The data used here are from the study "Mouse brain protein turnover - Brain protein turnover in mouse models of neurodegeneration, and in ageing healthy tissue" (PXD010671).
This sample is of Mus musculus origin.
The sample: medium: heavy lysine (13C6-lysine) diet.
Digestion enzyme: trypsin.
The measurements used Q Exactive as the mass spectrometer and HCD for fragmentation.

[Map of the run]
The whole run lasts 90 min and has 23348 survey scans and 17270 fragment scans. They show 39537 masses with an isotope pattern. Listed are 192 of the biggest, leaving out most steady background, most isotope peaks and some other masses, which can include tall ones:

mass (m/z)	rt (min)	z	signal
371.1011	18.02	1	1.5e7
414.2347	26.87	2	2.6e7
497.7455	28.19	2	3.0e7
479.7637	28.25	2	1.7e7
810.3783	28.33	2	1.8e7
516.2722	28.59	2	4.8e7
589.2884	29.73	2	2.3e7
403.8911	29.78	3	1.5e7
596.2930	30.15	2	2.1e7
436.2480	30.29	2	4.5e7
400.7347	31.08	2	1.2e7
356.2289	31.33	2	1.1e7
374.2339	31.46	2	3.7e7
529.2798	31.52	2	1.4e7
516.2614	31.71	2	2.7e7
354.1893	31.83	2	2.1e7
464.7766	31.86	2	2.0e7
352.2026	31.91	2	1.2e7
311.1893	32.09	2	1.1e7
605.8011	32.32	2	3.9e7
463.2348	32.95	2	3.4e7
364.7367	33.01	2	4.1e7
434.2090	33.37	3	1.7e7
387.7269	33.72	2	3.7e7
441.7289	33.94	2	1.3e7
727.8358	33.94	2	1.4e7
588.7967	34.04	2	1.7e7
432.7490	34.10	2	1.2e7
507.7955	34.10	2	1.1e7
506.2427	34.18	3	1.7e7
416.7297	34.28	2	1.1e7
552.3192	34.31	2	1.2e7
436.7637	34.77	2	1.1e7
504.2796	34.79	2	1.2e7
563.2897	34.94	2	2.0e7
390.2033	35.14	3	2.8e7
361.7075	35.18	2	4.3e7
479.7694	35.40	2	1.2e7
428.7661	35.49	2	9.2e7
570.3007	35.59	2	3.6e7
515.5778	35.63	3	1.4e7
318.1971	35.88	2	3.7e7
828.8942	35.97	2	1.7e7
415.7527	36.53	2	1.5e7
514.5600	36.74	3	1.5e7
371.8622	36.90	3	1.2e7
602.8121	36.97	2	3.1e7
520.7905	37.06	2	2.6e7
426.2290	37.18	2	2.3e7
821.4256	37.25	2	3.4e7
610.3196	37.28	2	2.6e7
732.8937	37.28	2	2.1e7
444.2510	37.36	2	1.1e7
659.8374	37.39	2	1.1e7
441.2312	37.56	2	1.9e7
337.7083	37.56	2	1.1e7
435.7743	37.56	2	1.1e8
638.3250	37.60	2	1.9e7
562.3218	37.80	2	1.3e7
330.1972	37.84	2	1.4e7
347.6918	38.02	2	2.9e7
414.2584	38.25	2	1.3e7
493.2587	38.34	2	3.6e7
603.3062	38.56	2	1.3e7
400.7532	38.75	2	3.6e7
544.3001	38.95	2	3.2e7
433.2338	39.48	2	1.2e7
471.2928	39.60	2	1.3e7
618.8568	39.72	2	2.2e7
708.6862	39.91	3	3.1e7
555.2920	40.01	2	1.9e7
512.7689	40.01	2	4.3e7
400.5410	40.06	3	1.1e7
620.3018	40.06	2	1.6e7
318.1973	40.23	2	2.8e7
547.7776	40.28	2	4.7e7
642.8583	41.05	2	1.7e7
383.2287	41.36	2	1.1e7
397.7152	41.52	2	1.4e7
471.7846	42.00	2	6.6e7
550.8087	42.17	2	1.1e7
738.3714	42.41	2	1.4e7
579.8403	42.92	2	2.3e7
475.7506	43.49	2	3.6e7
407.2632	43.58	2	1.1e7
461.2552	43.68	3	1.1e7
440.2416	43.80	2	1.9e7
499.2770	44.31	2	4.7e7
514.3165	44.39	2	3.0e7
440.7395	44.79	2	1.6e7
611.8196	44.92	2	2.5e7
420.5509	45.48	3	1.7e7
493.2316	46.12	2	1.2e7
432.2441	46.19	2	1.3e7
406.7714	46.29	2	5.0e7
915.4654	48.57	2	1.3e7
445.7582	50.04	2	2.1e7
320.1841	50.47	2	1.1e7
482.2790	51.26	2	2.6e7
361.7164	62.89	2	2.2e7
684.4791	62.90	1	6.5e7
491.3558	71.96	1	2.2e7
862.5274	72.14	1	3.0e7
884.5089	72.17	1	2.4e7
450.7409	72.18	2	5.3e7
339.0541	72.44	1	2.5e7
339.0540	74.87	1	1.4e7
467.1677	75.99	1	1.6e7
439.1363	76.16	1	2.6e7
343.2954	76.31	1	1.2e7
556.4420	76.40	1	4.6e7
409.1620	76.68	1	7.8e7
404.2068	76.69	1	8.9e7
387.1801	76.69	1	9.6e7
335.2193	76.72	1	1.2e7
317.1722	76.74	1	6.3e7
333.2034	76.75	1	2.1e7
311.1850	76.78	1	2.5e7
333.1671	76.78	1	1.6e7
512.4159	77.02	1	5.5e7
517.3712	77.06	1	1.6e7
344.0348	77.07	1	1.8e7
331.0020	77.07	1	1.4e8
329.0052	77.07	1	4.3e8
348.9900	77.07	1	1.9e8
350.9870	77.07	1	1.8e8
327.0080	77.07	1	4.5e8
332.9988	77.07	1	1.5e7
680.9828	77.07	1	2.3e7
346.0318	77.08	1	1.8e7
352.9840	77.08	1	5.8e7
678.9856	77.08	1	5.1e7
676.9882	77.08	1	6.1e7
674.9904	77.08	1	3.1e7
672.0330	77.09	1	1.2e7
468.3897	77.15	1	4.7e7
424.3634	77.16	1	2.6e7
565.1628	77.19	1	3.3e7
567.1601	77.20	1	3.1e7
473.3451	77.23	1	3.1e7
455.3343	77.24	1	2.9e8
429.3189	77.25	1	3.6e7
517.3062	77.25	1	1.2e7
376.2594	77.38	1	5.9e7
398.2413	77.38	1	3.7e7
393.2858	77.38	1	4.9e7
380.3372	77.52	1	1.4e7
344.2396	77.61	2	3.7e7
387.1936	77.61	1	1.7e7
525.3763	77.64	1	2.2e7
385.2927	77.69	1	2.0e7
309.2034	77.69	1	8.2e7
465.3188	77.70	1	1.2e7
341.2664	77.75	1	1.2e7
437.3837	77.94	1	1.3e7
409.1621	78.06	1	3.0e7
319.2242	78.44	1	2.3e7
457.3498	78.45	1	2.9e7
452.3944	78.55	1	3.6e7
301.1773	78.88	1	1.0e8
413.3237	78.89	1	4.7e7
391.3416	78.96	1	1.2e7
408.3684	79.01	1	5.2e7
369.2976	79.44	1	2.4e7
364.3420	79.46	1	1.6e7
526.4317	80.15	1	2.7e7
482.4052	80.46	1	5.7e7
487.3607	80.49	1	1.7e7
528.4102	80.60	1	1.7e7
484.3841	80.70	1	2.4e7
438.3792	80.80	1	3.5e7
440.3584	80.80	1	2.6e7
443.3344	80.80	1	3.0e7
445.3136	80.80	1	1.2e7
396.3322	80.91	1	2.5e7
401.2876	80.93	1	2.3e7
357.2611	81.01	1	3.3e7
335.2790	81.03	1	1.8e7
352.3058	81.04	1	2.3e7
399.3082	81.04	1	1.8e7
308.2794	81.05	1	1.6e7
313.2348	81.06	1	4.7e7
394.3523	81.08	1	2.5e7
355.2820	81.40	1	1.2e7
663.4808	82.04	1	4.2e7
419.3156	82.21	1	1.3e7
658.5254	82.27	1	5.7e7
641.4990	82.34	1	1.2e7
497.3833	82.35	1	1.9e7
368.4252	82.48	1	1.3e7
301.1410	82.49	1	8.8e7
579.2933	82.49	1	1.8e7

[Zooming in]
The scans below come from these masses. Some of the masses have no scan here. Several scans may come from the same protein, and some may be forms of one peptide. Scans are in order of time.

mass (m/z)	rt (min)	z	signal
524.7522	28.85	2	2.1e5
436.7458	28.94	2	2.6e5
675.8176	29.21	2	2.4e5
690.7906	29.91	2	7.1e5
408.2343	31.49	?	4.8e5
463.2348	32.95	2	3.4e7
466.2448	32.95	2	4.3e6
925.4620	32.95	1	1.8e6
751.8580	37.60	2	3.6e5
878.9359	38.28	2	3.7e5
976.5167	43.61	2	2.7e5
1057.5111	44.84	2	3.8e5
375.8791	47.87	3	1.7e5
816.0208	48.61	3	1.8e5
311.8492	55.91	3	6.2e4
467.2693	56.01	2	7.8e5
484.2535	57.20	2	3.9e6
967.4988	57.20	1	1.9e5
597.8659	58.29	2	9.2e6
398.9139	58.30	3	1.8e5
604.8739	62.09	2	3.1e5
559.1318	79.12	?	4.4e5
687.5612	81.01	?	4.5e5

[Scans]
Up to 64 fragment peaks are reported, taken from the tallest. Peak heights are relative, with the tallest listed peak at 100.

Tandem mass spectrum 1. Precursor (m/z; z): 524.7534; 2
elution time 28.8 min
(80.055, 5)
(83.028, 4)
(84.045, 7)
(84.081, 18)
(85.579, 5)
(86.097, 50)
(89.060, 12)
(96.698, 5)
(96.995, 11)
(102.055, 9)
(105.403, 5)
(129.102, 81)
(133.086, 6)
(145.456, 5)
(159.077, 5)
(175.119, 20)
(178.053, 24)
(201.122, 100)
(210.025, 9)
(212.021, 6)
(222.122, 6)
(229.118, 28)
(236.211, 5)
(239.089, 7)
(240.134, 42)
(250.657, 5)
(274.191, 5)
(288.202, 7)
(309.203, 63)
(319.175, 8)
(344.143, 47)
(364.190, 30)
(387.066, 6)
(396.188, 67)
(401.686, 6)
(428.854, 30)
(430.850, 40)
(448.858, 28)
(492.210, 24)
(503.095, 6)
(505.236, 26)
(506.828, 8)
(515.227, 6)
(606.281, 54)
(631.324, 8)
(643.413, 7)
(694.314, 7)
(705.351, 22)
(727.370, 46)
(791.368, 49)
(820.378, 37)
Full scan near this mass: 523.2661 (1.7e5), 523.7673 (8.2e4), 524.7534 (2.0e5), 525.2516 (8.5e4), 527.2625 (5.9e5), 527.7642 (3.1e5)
Possible sequences: {"DLDVTGESGR": "highly likely, 90%"}
From: Paralemmin-3 (Palm3, A2TJV2)
Peaks accounted for: 201.122 = a2+, 606.281 = y6+, 86.097 = immonium L/I, 344.143 = b3+, 820.378 = y8+, 229.118 = b2+, 505.236 = y5+, 705.351 = y7+, 175.119 = y1+, 102.055 = immonium E, 319.175 = y3+, 84.045 = immonium E-H2O, 401.686 = y8-H2O++

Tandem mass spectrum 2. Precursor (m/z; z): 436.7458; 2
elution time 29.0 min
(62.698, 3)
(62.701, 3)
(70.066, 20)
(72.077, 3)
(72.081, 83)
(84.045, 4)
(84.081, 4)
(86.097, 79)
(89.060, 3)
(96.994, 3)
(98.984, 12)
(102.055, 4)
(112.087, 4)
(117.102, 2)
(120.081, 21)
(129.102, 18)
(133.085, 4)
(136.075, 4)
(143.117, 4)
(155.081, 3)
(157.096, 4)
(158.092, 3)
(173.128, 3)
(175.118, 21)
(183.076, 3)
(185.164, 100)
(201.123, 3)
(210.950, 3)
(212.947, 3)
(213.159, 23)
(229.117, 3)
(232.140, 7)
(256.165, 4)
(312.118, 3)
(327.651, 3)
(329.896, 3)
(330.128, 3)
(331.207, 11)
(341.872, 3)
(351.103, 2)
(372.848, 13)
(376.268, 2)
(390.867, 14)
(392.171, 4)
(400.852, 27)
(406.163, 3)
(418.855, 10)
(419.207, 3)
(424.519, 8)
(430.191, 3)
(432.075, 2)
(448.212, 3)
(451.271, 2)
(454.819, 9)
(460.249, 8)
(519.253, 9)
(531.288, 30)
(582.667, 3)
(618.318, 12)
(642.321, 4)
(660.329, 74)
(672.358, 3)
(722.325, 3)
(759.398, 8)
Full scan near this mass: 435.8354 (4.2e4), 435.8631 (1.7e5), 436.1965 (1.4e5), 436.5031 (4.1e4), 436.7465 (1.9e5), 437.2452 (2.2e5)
Possible sequences: {"LVEAEVGR": "almost certain, 99%"}
From: Protocadherin-8 (Pcdh8, Q7TSK3)
Peaks accounted for: 185.164 = a2+, 72.081 = immonium V, 86.097 = immonium L/I, 660.329 = y6+, 531.288 = y5+, 213.159 = b2+, 175.118 = y1+, 129.102 = int(VG-CO), 331.207 = y3+, 460.249 = y4+, 759.398 = y7+, 232.140 = y2+, 102.055 = immonium E, 642.321 = y6-H2O+, 157.096 = int(VG), 84.045 = immonium E-H2O, 112.087 = immonium R-NH3, 158.092 = y1-NH3+, 201.123 = int(VE-CO), 229.117 = int(VE), 312.118 = int(EAE-H2O), 330.128 = int(EAE)

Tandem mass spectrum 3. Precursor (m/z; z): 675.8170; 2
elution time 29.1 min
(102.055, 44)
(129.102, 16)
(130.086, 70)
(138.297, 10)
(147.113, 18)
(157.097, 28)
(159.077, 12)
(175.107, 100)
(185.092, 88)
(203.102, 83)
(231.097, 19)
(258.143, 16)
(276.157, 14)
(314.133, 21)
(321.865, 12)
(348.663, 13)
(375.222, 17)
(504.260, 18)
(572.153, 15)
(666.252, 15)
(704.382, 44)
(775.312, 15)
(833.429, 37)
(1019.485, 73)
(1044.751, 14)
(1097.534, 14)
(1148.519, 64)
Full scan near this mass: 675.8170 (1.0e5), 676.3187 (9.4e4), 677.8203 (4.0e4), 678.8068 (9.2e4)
Possible sequences: {"TTEGEESLEVEK": "almost certain, 99%"}
From: Paralemmin-3 (Palm3, A2TJV2)
Peaks accounted for: 175.107 = a2+, 185.092 = b2-H2O+, 203.102 = b2+, 1019.485 = y9+, 130.086 = y1-NH3+, 1148.519 = y10+, 704.382 = y6+, 102.055 = immonium E, 833.429 = y7+, 314.133 = b3-H2O+, 231.097 = int(TE), 504.260 = y4+, 147.113 = y1+, 375.222 = y3+, 129.102 = y1-H2O+, 258.143 = y2-H2O+, 276.157 = y2+

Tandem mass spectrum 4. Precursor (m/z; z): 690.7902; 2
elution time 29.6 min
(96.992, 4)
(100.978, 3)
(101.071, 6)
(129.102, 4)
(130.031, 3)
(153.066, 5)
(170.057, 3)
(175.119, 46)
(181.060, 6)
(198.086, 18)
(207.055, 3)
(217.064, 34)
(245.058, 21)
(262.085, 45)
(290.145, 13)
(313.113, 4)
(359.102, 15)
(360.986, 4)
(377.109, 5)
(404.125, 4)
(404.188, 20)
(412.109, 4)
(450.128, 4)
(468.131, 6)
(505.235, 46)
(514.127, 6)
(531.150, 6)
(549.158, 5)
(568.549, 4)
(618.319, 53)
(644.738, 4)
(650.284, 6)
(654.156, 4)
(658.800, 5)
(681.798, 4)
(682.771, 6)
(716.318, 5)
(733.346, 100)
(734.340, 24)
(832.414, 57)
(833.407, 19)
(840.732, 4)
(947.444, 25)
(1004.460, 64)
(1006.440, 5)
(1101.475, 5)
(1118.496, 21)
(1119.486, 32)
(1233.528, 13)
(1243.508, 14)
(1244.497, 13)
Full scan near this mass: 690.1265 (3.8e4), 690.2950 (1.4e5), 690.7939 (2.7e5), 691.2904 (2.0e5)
Possible sequences: {"M(+15.99)NN(+0.98)GDVDLTNDR": "almost certain, 99%"}
From: Contactin-1 (Cntn1, P12960)
Peaks accounted for: 733.346 = y6+, 1004.460 = y9+, 832.414 = y7+, 618.319 = y5+, 505.235 = y4+, 175.119 = y1+, 262.085 = b2+, 1119.486 = y10+, 947.444 = y8+, 245.058 = b2-NH3+, 404.188 = y3+, 198.086 = b2-CH4SO+, 359.102 = b3-H2O+, 290.145 = y2+, 1233.528 = y11+, 531.150 = b5-H2O+, 549.158 = b5+, 1101.475 = y10-H2O+, 716.318 = y6-NH3+, 377.109 = b3+, 313.113 = b3-CH4SO+

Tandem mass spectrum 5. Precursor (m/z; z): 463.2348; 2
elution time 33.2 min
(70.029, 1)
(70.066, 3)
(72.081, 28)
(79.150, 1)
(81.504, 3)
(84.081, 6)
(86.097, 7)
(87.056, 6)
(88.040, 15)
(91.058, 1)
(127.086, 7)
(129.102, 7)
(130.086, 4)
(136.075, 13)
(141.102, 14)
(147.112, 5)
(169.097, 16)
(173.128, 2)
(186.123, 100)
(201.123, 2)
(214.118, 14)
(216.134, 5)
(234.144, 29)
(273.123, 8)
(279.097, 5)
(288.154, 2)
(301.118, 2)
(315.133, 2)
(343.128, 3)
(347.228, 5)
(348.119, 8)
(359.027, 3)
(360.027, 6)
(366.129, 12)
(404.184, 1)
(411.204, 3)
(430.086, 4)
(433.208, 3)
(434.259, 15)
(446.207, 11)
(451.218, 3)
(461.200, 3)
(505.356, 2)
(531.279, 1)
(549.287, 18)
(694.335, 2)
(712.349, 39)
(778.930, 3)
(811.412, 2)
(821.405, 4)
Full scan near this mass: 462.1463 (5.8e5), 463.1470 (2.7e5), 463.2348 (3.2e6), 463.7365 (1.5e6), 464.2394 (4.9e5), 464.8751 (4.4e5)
Possible sequences: {"NVYDSISK": "almost certain, 99%"}
From: Plasma membrane calcium-transporting ATPase 2 (Atp2b2, Q9R0K7) (or a close relative)
Peaks accounted for: 186.123 = a2+, 712.349 = y6+, 234.144 = y2+, 72.081 = immonium V, 549.287 = y5+, 88.040 = immonium D, 434.259 = y4+, 214.118 = b2+, 136.075 = immonium Y, 366.129 = int(YDS), 348.119 = int(YDS-H2O), 86.097 = immonium L/I, 129.102 = y1-H2O+, 87.056 = a1+, 84.081 = immonium K-NH3, 147.112 = y1+, 347.228 = y3+, 216.134 = y2-H2O+, 279.097 = int(YD), 130.086 = y1-NH3+, 173.128 = int(SI-CO), 201.123 = int(SI), 811.412 = y7+, 288.154 = int(SIS), 694.335 = y6-H2O+, 531.279 = y5-H2O+

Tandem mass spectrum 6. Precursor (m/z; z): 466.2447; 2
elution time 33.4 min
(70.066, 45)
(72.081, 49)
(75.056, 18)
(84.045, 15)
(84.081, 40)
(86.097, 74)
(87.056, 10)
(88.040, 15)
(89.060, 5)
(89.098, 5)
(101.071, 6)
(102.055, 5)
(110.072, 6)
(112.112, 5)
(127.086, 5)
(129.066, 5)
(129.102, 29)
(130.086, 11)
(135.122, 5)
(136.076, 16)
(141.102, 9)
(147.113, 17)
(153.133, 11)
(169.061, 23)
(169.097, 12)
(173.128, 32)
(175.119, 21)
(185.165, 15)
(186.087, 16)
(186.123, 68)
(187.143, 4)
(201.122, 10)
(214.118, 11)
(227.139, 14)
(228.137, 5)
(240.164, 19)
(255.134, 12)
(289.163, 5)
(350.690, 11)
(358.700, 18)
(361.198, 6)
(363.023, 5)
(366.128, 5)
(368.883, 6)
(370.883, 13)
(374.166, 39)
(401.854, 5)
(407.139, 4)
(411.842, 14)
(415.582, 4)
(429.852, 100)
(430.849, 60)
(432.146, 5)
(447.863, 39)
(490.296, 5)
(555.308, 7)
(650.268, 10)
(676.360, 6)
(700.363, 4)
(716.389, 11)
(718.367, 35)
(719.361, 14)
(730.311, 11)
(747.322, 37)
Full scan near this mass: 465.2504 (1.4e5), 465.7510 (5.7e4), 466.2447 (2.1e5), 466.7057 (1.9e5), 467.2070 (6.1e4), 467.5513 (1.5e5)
Possible sequences: {"NVYDSISK(+6.02)": "about even, 45%", "something unlisted": "about even, 55%"}
From: Plasma membrane calcium-transporting ATPase 2 (Atp2b2, Q9R0K7) (or a close relative), if the peptide is right
Peaks accounted for: 86.097 = immonium L/I, 186.123 = a2+, 72.081 = immonium V, 718.367 = y6+, 240.164 = y2+, 136.076 = immonium Y, 88.040 = immonium D, 214.118 = b2+, 153.133 = y1+, 87.056 = a1+, 555.308 = y5+, 366.128 = int(YDS), 135.122 = y1-H2O+, 700.363 = y6-H2O+

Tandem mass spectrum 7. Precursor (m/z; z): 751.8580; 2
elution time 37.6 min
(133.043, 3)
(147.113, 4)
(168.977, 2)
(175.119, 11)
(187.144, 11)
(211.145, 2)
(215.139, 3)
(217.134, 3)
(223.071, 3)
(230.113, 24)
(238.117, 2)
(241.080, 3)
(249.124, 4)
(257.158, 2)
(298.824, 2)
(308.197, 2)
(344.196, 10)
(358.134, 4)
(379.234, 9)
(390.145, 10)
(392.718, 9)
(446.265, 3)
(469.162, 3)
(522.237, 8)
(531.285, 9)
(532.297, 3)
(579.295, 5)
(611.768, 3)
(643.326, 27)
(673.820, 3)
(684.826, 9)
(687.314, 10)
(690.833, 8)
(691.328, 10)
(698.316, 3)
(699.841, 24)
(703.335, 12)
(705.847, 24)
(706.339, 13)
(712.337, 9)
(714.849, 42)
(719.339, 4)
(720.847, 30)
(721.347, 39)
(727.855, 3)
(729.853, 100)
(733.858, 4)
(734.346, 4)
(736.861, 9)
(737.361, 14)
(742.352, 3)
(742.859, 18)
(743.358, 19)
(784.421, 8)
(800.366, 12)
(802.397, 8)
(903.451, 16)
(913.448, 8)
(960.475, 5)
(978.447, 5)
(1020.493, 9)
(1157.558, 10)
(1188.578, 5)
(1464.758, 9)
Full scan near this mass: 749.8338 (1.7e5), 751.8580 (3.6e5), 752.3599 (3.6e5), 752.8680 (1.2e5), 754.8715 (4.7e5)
Possible sequences: {"EGDGQLTVGDAGLDR": "highly likely, 90%"}
From: Protocadherin-8 (Pcdh8, Q7TSK3)
Peaks accounted for: 743.358 = precursor-H2O++ 13C, 742.859 = precursor-H2O++, 903.451 = y9+, 703.335 = y7+, 800.366 = b8+, 175.119 = y1+, 531.285 = y5+, 802.397 = y8+, 469.162 = b5-H2O+

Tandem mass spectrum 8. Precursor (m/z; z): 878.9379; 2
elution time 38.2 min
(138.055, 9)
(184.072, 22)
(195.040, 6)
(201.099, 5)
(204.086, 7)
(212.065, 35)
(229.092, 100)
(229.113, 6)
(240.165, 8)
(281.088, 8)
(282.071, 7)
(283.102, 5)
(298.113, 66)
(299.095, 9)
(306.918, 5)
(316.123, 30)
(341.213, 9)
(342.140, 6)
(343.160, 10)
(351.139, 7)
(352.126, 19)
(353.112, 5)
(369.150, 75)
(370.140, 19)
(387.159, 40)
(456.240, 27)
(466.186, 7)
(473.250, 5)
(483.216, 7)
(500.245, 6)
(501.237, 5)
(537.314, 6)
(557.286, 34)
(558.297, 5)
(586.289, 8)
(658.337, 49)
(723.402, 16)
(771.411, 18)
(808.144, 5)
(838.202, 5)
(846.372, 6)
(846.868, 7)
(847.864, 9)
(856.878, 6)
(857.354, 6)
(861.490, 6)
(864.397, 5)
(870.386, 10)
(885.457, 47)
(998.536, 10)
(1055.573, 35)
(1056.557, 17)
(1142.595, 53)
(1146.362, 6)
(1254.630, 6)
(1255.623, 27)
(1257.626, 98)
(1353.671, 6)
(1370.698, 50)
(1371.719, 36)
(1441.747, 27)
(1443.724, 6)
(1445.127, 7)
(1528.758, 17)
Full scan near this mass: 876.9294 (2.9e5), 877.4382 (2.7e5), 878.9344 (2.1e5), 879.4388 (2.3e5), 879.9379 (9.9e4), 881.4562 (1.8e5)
Possible sequences: {"NNSAIDSGINLTTDTSK(+6.02)": "almost certain, 99%"}
From: Plasma membrane calcium-transporting ATPase 2 (Atp2b2, Q9R0K7)
Peaks accounted for: 229.092 = b2+, 1257.626 = y12+, 369.150 = b4-H2O+, 298.113 = b3-H2O+, 1142.595 = y11+, 1370.698 = y13+, 658.337 = y6+, 885.457 = y8+, 387.159 = b4+, 1055.573 = y10+, 212.065 = b2-NH3+, 557.286 = y5+, 316.123 = b3+, 456.240 = y4+, 1441.747 = y14+, 370.140 = b4-NH3+, 771.411 = y7+, 1528.758 = y15+, 998.536 = y9+, 299.095 = b3-NH3+, 341.213 = y3+, 240.165 = y2+, 483.216 = b5-NH3+, 1353.671 = y13-NH3+, 500.245 = b5+, 201.099 = a2+

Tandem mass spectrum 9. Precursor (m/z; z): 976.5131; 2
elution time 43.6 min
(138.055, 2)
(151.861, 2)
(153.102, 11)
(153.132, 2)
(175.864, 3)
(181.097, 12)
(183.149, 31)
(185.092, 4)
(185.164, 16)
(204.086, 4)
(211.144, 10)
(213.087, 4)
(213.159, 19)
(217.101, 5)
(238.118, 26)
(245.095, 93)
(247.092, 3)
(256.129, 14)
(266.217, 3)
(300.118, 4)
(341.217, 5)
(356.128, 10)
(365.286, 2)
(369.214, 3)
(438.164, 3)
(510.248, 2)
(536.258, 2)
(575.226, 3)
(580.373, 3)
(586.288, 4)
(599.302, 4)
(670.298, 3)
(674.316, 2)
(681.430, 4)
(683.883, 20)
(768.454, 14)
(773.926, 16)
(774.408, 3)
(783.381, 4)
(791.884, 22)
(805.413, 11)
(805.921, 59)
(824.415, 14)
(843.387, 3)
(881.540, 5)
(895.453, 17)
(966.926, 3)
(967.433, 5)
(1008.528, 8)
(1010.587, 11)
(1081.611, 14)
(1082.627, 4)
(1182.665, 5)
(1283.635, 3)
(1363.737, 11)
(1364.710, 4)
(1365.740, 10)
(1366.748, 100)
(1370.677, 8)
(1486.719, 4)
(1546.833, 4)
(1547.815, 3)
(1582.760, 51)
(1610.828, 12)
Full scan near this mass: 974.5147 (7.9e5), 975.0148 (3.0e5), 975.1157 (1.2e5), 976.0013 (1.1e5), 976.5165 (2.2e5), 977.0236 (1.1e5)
Possible sequences: {"VLEPM(+15.99)PSTAEISTSGAVLK(+6.02)": "almost certain, 99%"}
From: Contactin-1 (Cntn1, P12960)
Peaks accounted for: 1366.748 = y14+, 805.921 = y16++, 683.883 = y14++, 213.159 = b2+, 185.164 = a2+, 773.926 = y16-CH4SO++, 768.454 = y8+, 1081.611 = y11+, 1610.828 = y16+, 1010.587 = y10+, 881.540 = y9+, 341.217 = int(GAVL), 1182.665 = y12+, 1546.833 = y16-CH4SO+, 681.430 = y7+, 599.302 = int(PSTAEI), 586.288 = b5+, 580.373 = y6+, 266.217 = y2+, 365.286 = y3+, 153.132 = y1+

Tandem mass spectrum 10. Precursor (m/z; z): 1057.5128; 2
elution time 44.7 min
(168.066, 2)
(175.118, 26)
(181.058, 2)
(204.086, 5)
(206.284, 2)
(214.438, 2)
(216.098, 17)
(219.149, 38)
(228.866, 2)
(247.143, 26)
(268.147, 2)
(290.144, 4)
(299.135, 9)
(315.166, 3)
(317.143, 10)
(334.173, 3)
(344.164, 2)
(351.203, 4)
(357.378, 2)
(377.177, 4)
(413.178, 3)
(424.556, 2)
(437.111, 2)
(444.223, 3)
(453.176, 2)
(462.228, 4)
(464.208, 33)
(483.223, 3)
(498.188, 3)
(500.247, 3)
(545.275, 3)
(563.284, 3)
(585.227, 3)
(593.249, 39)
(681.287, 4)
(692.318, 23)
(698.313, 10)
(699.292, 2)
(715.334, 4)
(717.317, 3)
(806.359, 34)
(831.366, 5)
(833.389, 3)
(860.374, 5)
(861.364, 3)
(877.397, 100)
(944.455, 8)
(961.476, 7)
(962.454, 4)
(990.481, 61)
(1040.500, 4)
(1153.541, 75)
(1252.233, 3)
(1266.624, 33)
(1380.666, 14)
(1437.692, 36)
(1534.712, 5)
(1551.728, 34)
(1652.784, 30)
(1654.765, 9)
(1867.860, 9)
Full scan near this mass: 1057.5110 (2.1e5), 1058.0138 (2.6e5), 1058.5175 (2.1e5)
Possible sequences: {"FVSQTNGNLYIANVESSDR": "almost certain, 99%"}
From: Contactin-1 (Cntn1, P12960)
Peaks accounted for: 877.397 = y8+, 1153.541 = y10+, 990.481 = y9+, 593.249 = y5+, 219.149 = a2+, 1437.692 = y13+, 806.359 = y7+, 1551.728 = y14+, 1266.624 = y11+, 464.208 = y4+, 1652.784 = y15+, 247.143 = b2+, 175.118 = y1+, 692.318 = y6+, 216.098 = int(SQ), 1380.666 = y12+, 317.143 = int(SQT), 1867.860 = y17+, 299.135 = int(SQT-H2O), 961.476 = b9+, 831.366 = b8-NH3+, 860.374 = y8-NH3+, 1534.712 = y14-NH3+, 290.144 = y2+, 377.177 = y3+, 462.228 = b4+, 717.317 = b7-NH3+, 444.223 = b4-H2O+, 334.173 = b3+, 545.275 = b5-H2O+, 315.166 = int(VSQ), 563.284 = b5+

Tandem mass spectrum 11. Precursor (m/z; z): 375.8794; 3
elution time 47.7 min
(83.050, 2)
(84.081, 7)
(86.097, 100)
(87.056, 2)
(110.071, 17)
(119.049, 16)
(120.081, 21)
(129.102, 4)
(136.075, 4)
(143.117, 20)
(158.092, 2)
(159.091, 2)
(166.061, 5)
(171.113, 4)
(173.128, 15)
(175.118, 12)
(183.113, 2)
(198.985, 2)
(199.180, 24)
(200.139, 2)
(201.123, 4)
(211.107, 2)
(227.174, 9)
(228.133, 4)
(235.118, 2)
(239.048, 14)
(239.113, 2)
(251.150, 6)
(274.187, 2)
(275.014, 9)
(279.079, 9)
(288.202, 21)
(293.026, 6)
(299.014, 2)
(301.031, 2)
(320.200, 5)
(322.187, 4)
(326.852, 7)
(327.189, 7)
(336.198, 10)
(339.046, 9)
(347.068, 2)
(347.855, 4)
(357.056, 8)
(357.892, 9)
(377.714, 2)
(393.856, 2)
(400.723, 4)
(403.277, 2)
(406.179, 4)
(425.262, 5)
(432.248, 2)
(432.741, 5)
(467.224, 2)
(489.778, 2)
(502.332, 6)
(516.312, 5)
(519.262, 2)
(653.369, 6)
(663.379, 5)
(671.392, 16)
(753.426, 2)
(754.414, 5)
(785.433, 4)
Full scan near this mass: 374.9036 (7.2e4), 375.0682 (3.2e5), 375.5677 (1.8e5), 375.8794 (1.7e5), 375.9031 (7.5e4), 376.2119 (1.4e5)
Possible sequences: {"FPQNTIHLR": "almost certain, 98%"}
From: Cadherin-10 (Cdh10, P70408)
Peaks accounted for: 86.097 = immonium L/I, 288.202 = y2+, 120.081 = immonium F, 110.071 = immonium H, 175.118 = y1+, 327.189 = y8+++ 13C, 326.852 = y8+++, 320.200 = y5++, 425.262 = y3+, 432.741 = y7-NH3++, 432.248 = y7-H2O++, 489.778 = y8++, 753.426 = y6+, 87.056 = immonium N, 158.092 = y1-NH3+

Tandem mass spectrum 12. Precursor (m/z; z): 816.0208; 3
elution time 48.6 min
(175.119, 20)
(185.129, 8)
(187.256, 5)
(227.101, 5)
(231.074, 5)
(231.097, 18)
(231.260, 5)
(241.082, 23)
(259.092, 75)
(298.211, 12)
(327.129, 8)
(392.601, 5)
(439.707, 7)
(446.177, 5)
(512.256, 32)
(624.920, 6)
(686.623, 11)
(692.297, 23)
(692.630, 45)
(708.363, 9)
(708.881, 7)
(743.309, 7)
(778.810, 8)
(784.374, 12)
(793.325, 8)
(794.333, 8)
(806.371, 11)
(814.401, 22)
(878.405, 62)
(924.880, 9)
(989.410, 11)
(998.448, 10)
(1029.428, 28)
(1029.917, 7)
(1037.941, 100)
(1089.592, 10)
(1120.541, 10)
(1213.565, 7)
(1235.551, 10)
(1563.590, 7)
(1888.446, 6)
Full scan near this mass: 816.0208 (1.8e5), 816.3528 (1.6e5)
Possible sequences: {"EEIPEEELNEDVEEIDHAER, carrying a sodium ion in place of a proton (+21.982 Da) at an undetermined site": "about even, 40%", "something unlisted": "about even, 60%"}
From: Plasma membrane calcium-transporting ATPase 2 (Atp2b2, Q9R0K7), if the peptide is right
Peaks accounted for: 1037.941 = y17++, 259.092 = b2+, 692.630 = y17+++ 13C, 512.256 = y4+, 1029.428 = y17-NH3++, 241.082 = b2-H2O+, 692.297 = y17+++, 175.119 = y1+, 231.097 = a2+, 989.410 = y16++, 998.448 = y8+, 924.880 = y15++, 227.101 = int(PE)

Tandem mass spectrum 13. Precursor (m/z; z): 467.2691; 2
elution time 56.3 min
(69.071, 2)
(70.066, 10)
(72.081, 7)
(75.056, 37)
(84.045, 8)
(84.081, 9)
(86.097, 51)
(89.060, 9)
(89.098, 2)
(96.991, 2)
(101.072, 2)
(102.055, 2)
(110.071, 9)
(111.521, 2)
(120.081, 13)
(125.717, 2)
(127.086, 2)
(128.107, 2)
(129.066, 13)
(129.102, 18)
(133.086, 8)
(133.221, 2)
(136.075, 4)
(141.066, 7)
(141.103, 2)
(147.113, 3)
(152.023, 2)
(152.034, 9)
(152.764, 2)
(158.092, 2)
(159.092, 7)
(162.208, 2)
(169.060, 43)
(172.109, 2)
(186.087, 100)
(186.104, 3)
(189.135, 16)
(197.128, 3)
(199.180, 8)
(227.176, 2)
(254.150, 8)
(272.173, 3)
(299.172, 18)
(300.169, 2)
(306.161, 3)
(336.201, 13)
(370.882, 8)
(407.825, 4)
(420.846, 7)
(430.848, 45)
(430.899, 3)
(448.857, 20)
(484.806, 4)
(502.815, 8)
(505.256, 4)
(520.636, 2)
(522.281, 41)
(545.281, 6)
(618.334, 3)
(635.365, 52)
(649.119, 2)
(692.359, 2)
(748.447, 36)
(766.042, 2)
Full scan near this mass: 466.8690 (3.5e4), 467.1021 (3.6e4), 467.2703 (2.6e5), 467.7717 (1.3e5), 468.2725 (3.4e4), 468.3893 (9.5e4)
Possible sequences: {"GQILWFR(+14.02)": "highly likely, 90%"}
From: Plasma membrane calcium-transporting ATPase 2 (Atp2b2, Q9R0K7) (or a close relative)
Peaks accounted for: 186.087 = b2+, 635.365 = y4+, 86.097 = immonium L/I, 169.060 = b2-NH3+, 522.281 = y3+, 748.447 = y5+, 299.172 = b3+, 189.135 = y1+, 120.081 = immonium F, 336.201 = y2+, 199.180 = int(IL-CO), 84.045 = immonium Q-NH3, 159.092 = immonium W, 505.256 = y3-NH3+, 272.173 = int(LW-CO), 618.334 = y4-NH3+, 158.092 = a2+, 227.176 = int(IL), 172.109 = y1-NH3+, 300.169 = int(LW), 101.072 = immonium Q

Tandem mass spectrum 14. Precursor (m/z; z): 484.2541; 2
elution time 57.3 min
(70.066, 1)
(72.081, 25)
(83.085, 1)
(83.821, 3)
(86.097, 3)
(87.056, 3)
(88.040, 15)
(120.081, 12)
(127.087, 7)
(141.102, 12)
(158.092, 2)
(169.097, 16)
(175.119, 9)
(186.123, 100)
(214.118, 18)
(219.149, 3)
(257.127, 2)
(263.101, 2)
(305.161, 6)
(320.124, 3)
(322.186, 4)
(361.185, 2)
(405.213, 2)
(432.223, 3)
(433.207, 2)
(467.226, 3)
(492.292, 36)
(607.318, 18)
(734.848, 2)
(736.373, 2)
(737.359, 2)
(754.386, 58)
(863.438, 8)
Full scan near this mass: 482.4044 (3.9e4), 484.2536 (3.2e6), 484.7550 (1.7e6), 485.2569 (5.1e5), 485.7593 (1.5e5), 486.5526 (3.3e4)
Possible sequences: {"NVFDGIFR": "almost certain, 99%"}
From: Plasma membrane calcium-transporting ATPase 2 (Atp2b2, Q9R0K7)
Peaks accounted for: 186.123 = a2+, 754.386 = y6+, 492.292 = y4+, 72.081 = immonium V, 214.118 = b2+, 607.318 = y5+, 88.040 = immonium D, 120.081 = immonium F, 175.119 = y1+, 305.161 = y2-NH3+, 322.186 = y2+, 87.056 = a1+, 86.097 = immonium L/I, 320.124 = int(FDG), 361.185 = b3+, 158.092 = y1-NH3+, 736.373 = y6-H2O+, 263.101 = int(FD), 737.359 = y6-NH3+, 433.207 = int(FDGI)

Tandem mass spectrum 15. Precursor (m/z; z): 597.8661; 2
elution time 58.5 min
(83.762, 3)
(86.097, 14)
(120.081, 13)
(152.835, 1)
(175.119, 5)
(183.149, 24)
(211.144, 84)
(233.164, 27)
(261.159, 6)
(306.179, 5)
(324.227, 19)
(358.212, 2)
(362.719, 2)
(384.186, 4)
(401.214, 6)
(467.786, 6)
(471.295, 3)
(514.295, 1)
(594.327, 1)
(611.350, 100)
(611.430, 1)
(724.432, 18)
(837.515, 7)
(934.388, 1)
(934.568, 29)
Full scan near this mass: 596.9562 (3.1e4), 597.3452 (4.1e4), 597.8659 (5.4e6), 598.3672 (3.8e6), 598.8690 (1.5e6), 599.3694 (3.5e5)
Possible sequences: {"FIPLIPIPER": "almost certain, 99%"}
From: Contactin-1 (Cntn1, P12960)
Peaks accounted for: 611.350 = y5+, 211.144 = int(IP), 934.568 = y8+, 233.164 = a2+, 183.149 = int(IP-CO), 324.227 = int(IPL), 724.432 = y6+, 86.097 = immonium L/I, 120.081 = immonium F, 837.515 = y7+, 261.159 = b2+, 401.214 = y3+, 467.786 = y8++, 306.179 = y5++, 175.119 = y1+, 384.186 = y3-NH3+, 471.295 = b4+, 362.719 = y6++, 358.212 = b3+, 594.327 = y5-NH3+, 514.295 = y4+

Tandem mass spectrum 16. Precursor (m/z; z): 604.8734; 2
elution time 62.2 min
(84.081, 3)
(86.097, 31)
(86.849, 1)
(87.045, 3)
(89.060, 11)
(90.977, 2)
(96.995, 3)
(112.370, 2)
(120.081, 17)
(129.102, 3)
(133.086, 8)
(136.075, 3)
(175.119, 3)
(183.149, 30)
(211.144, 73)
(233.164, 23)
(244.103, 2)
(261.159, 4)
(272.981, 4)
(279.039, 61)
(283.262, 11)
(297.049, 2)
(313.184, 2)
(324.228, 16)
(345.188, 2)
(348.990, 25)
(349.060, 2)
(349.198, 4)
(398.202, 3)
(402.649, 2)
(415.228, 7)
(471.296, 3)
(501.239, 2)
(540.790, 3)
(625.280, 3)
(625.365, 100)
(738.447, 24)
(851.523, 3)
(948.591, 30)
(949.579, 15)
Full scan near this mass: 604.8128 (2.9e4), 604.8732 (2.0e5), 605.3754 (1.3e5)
Compared with scan 15, this peptide measures about 14.01 Da heavier. Recurring here: that scan's b2+, b4+ and y1+. Moved by the same mass, divided by the ion's charge: that scan's y3+ to 415.228, y5+ to 625.365, y5++ to 313.184, y6+ to 738.447, y8+ to 948.591.
Possible sequences: {"FIPLIPIPE(+14.02)R": "highly likely, 90%"}
From: Contactin-1 (Cntn1, P12960)
Peaks accounted for: 625.365 = y5+, 211.144 = int(IP), 86.097 = immonium L/I, 948.591 = y8+, 183.149 = int(IP-CO), 738.447 = y6+, 233.164 = a2+, 120.081 = immonium F, 324.228 = int(IPL), 415.228 = y3+, 261.159 = b2+, 471.296 = b4+, 175.119 = y1+, 398.202 = y3-NH3+, 313.184 = y5++

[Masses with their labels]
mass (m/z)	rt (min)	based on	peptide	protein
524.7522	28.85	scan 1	DLDVTGESGR	Palm3
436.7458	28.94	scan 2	LVEAEVGR	Pcdh8
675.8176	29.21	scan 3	TTEGEESLEVEK	Palm3
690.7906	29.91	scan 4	M(+15.99)NN(+0.98)GDVDLTNDR	Cntn1
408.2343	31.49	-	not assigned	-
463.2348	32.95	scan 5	NVYDSISK	Atp2b2 (or a close relative)
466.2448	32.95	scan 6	NVYDSISK(+6.02) (only a guess)	Atp2b2 (or a close relative), if the peptide is right
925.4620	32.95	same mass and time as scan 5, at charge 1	NVYDSISK	Atp2b2 (or a close relative)
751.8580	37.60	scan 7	EGDGQLTVGDAGLDR	Pcdh8
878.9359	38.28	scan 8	NNSAIDSGINLTTDTSK(+6.02)	Atp2b2
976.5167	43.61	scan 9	VLEPM(+15.99)PSTAEISTSGAVLK(+6.02)	Cntn1
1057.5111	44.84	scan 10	FVSQTNGNLYIANVESSDR	Cntn1
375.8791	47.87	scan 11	FPQNTIHLR	Cdh10
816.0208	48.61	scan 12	EEIPEEELNEDVEEIDHAER with a sodium ion in place of a proton (+21.982 Da) (unlocalised) (only a guess)	Atp2b2, if the peptide is right
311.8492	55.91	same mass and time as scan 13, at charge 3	GQILWFR(+14.02)	Atp2b2 (or a close relative)
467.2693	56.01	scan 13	GQILWFR(+14.02)	Atp2b2 (or a close relative)
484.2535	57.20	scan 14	NVFDGIFR	Atp2b2
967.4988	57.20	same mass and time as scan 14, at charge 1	NVFDGIFR	Atp2b2
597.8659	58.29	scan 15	FIPLIPIPER	Cntn1
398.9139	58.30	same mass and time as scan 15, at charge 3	FIPLIPIPER	Cntn1
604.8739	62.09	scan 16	FIPLIPIPE(+14.02)R	Cntn1
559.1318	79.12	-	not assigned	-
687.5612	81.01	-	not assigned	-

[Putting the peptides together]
- Scans 1 and 3: 2 peptides of Paralemmin-3 (Palm3, A2TJV2). These scans cover residues 295-304 and 470-481 of its 734 residues.
- Scans 2 and 7: 2 peptides of Protocadherin-8 (Pcdh8, Q7TSK3). These scans cover residues 78-92 and 536-543 of its 1070 residues.
- Scans 4, 9, 10, 15 and 16: 4 peptides of Contactin-1 (Cntn1, P12960). These scans cover residues 79-90, 188-206, 226-235 and 278-296 of its 1020 residues.
- Scans 5, 8, 13 and 14: 4 peptides of Plasma membrane calcium-transporting ATPase 2 (Atp2b2, Q9R0K7). These scans cover residues 825-832, 976-983, 1081-1087 and 1164-1180 of its 1198 residues. 2 of the peptides could also come from a close relative. Scans 6 and 12 may belong here too.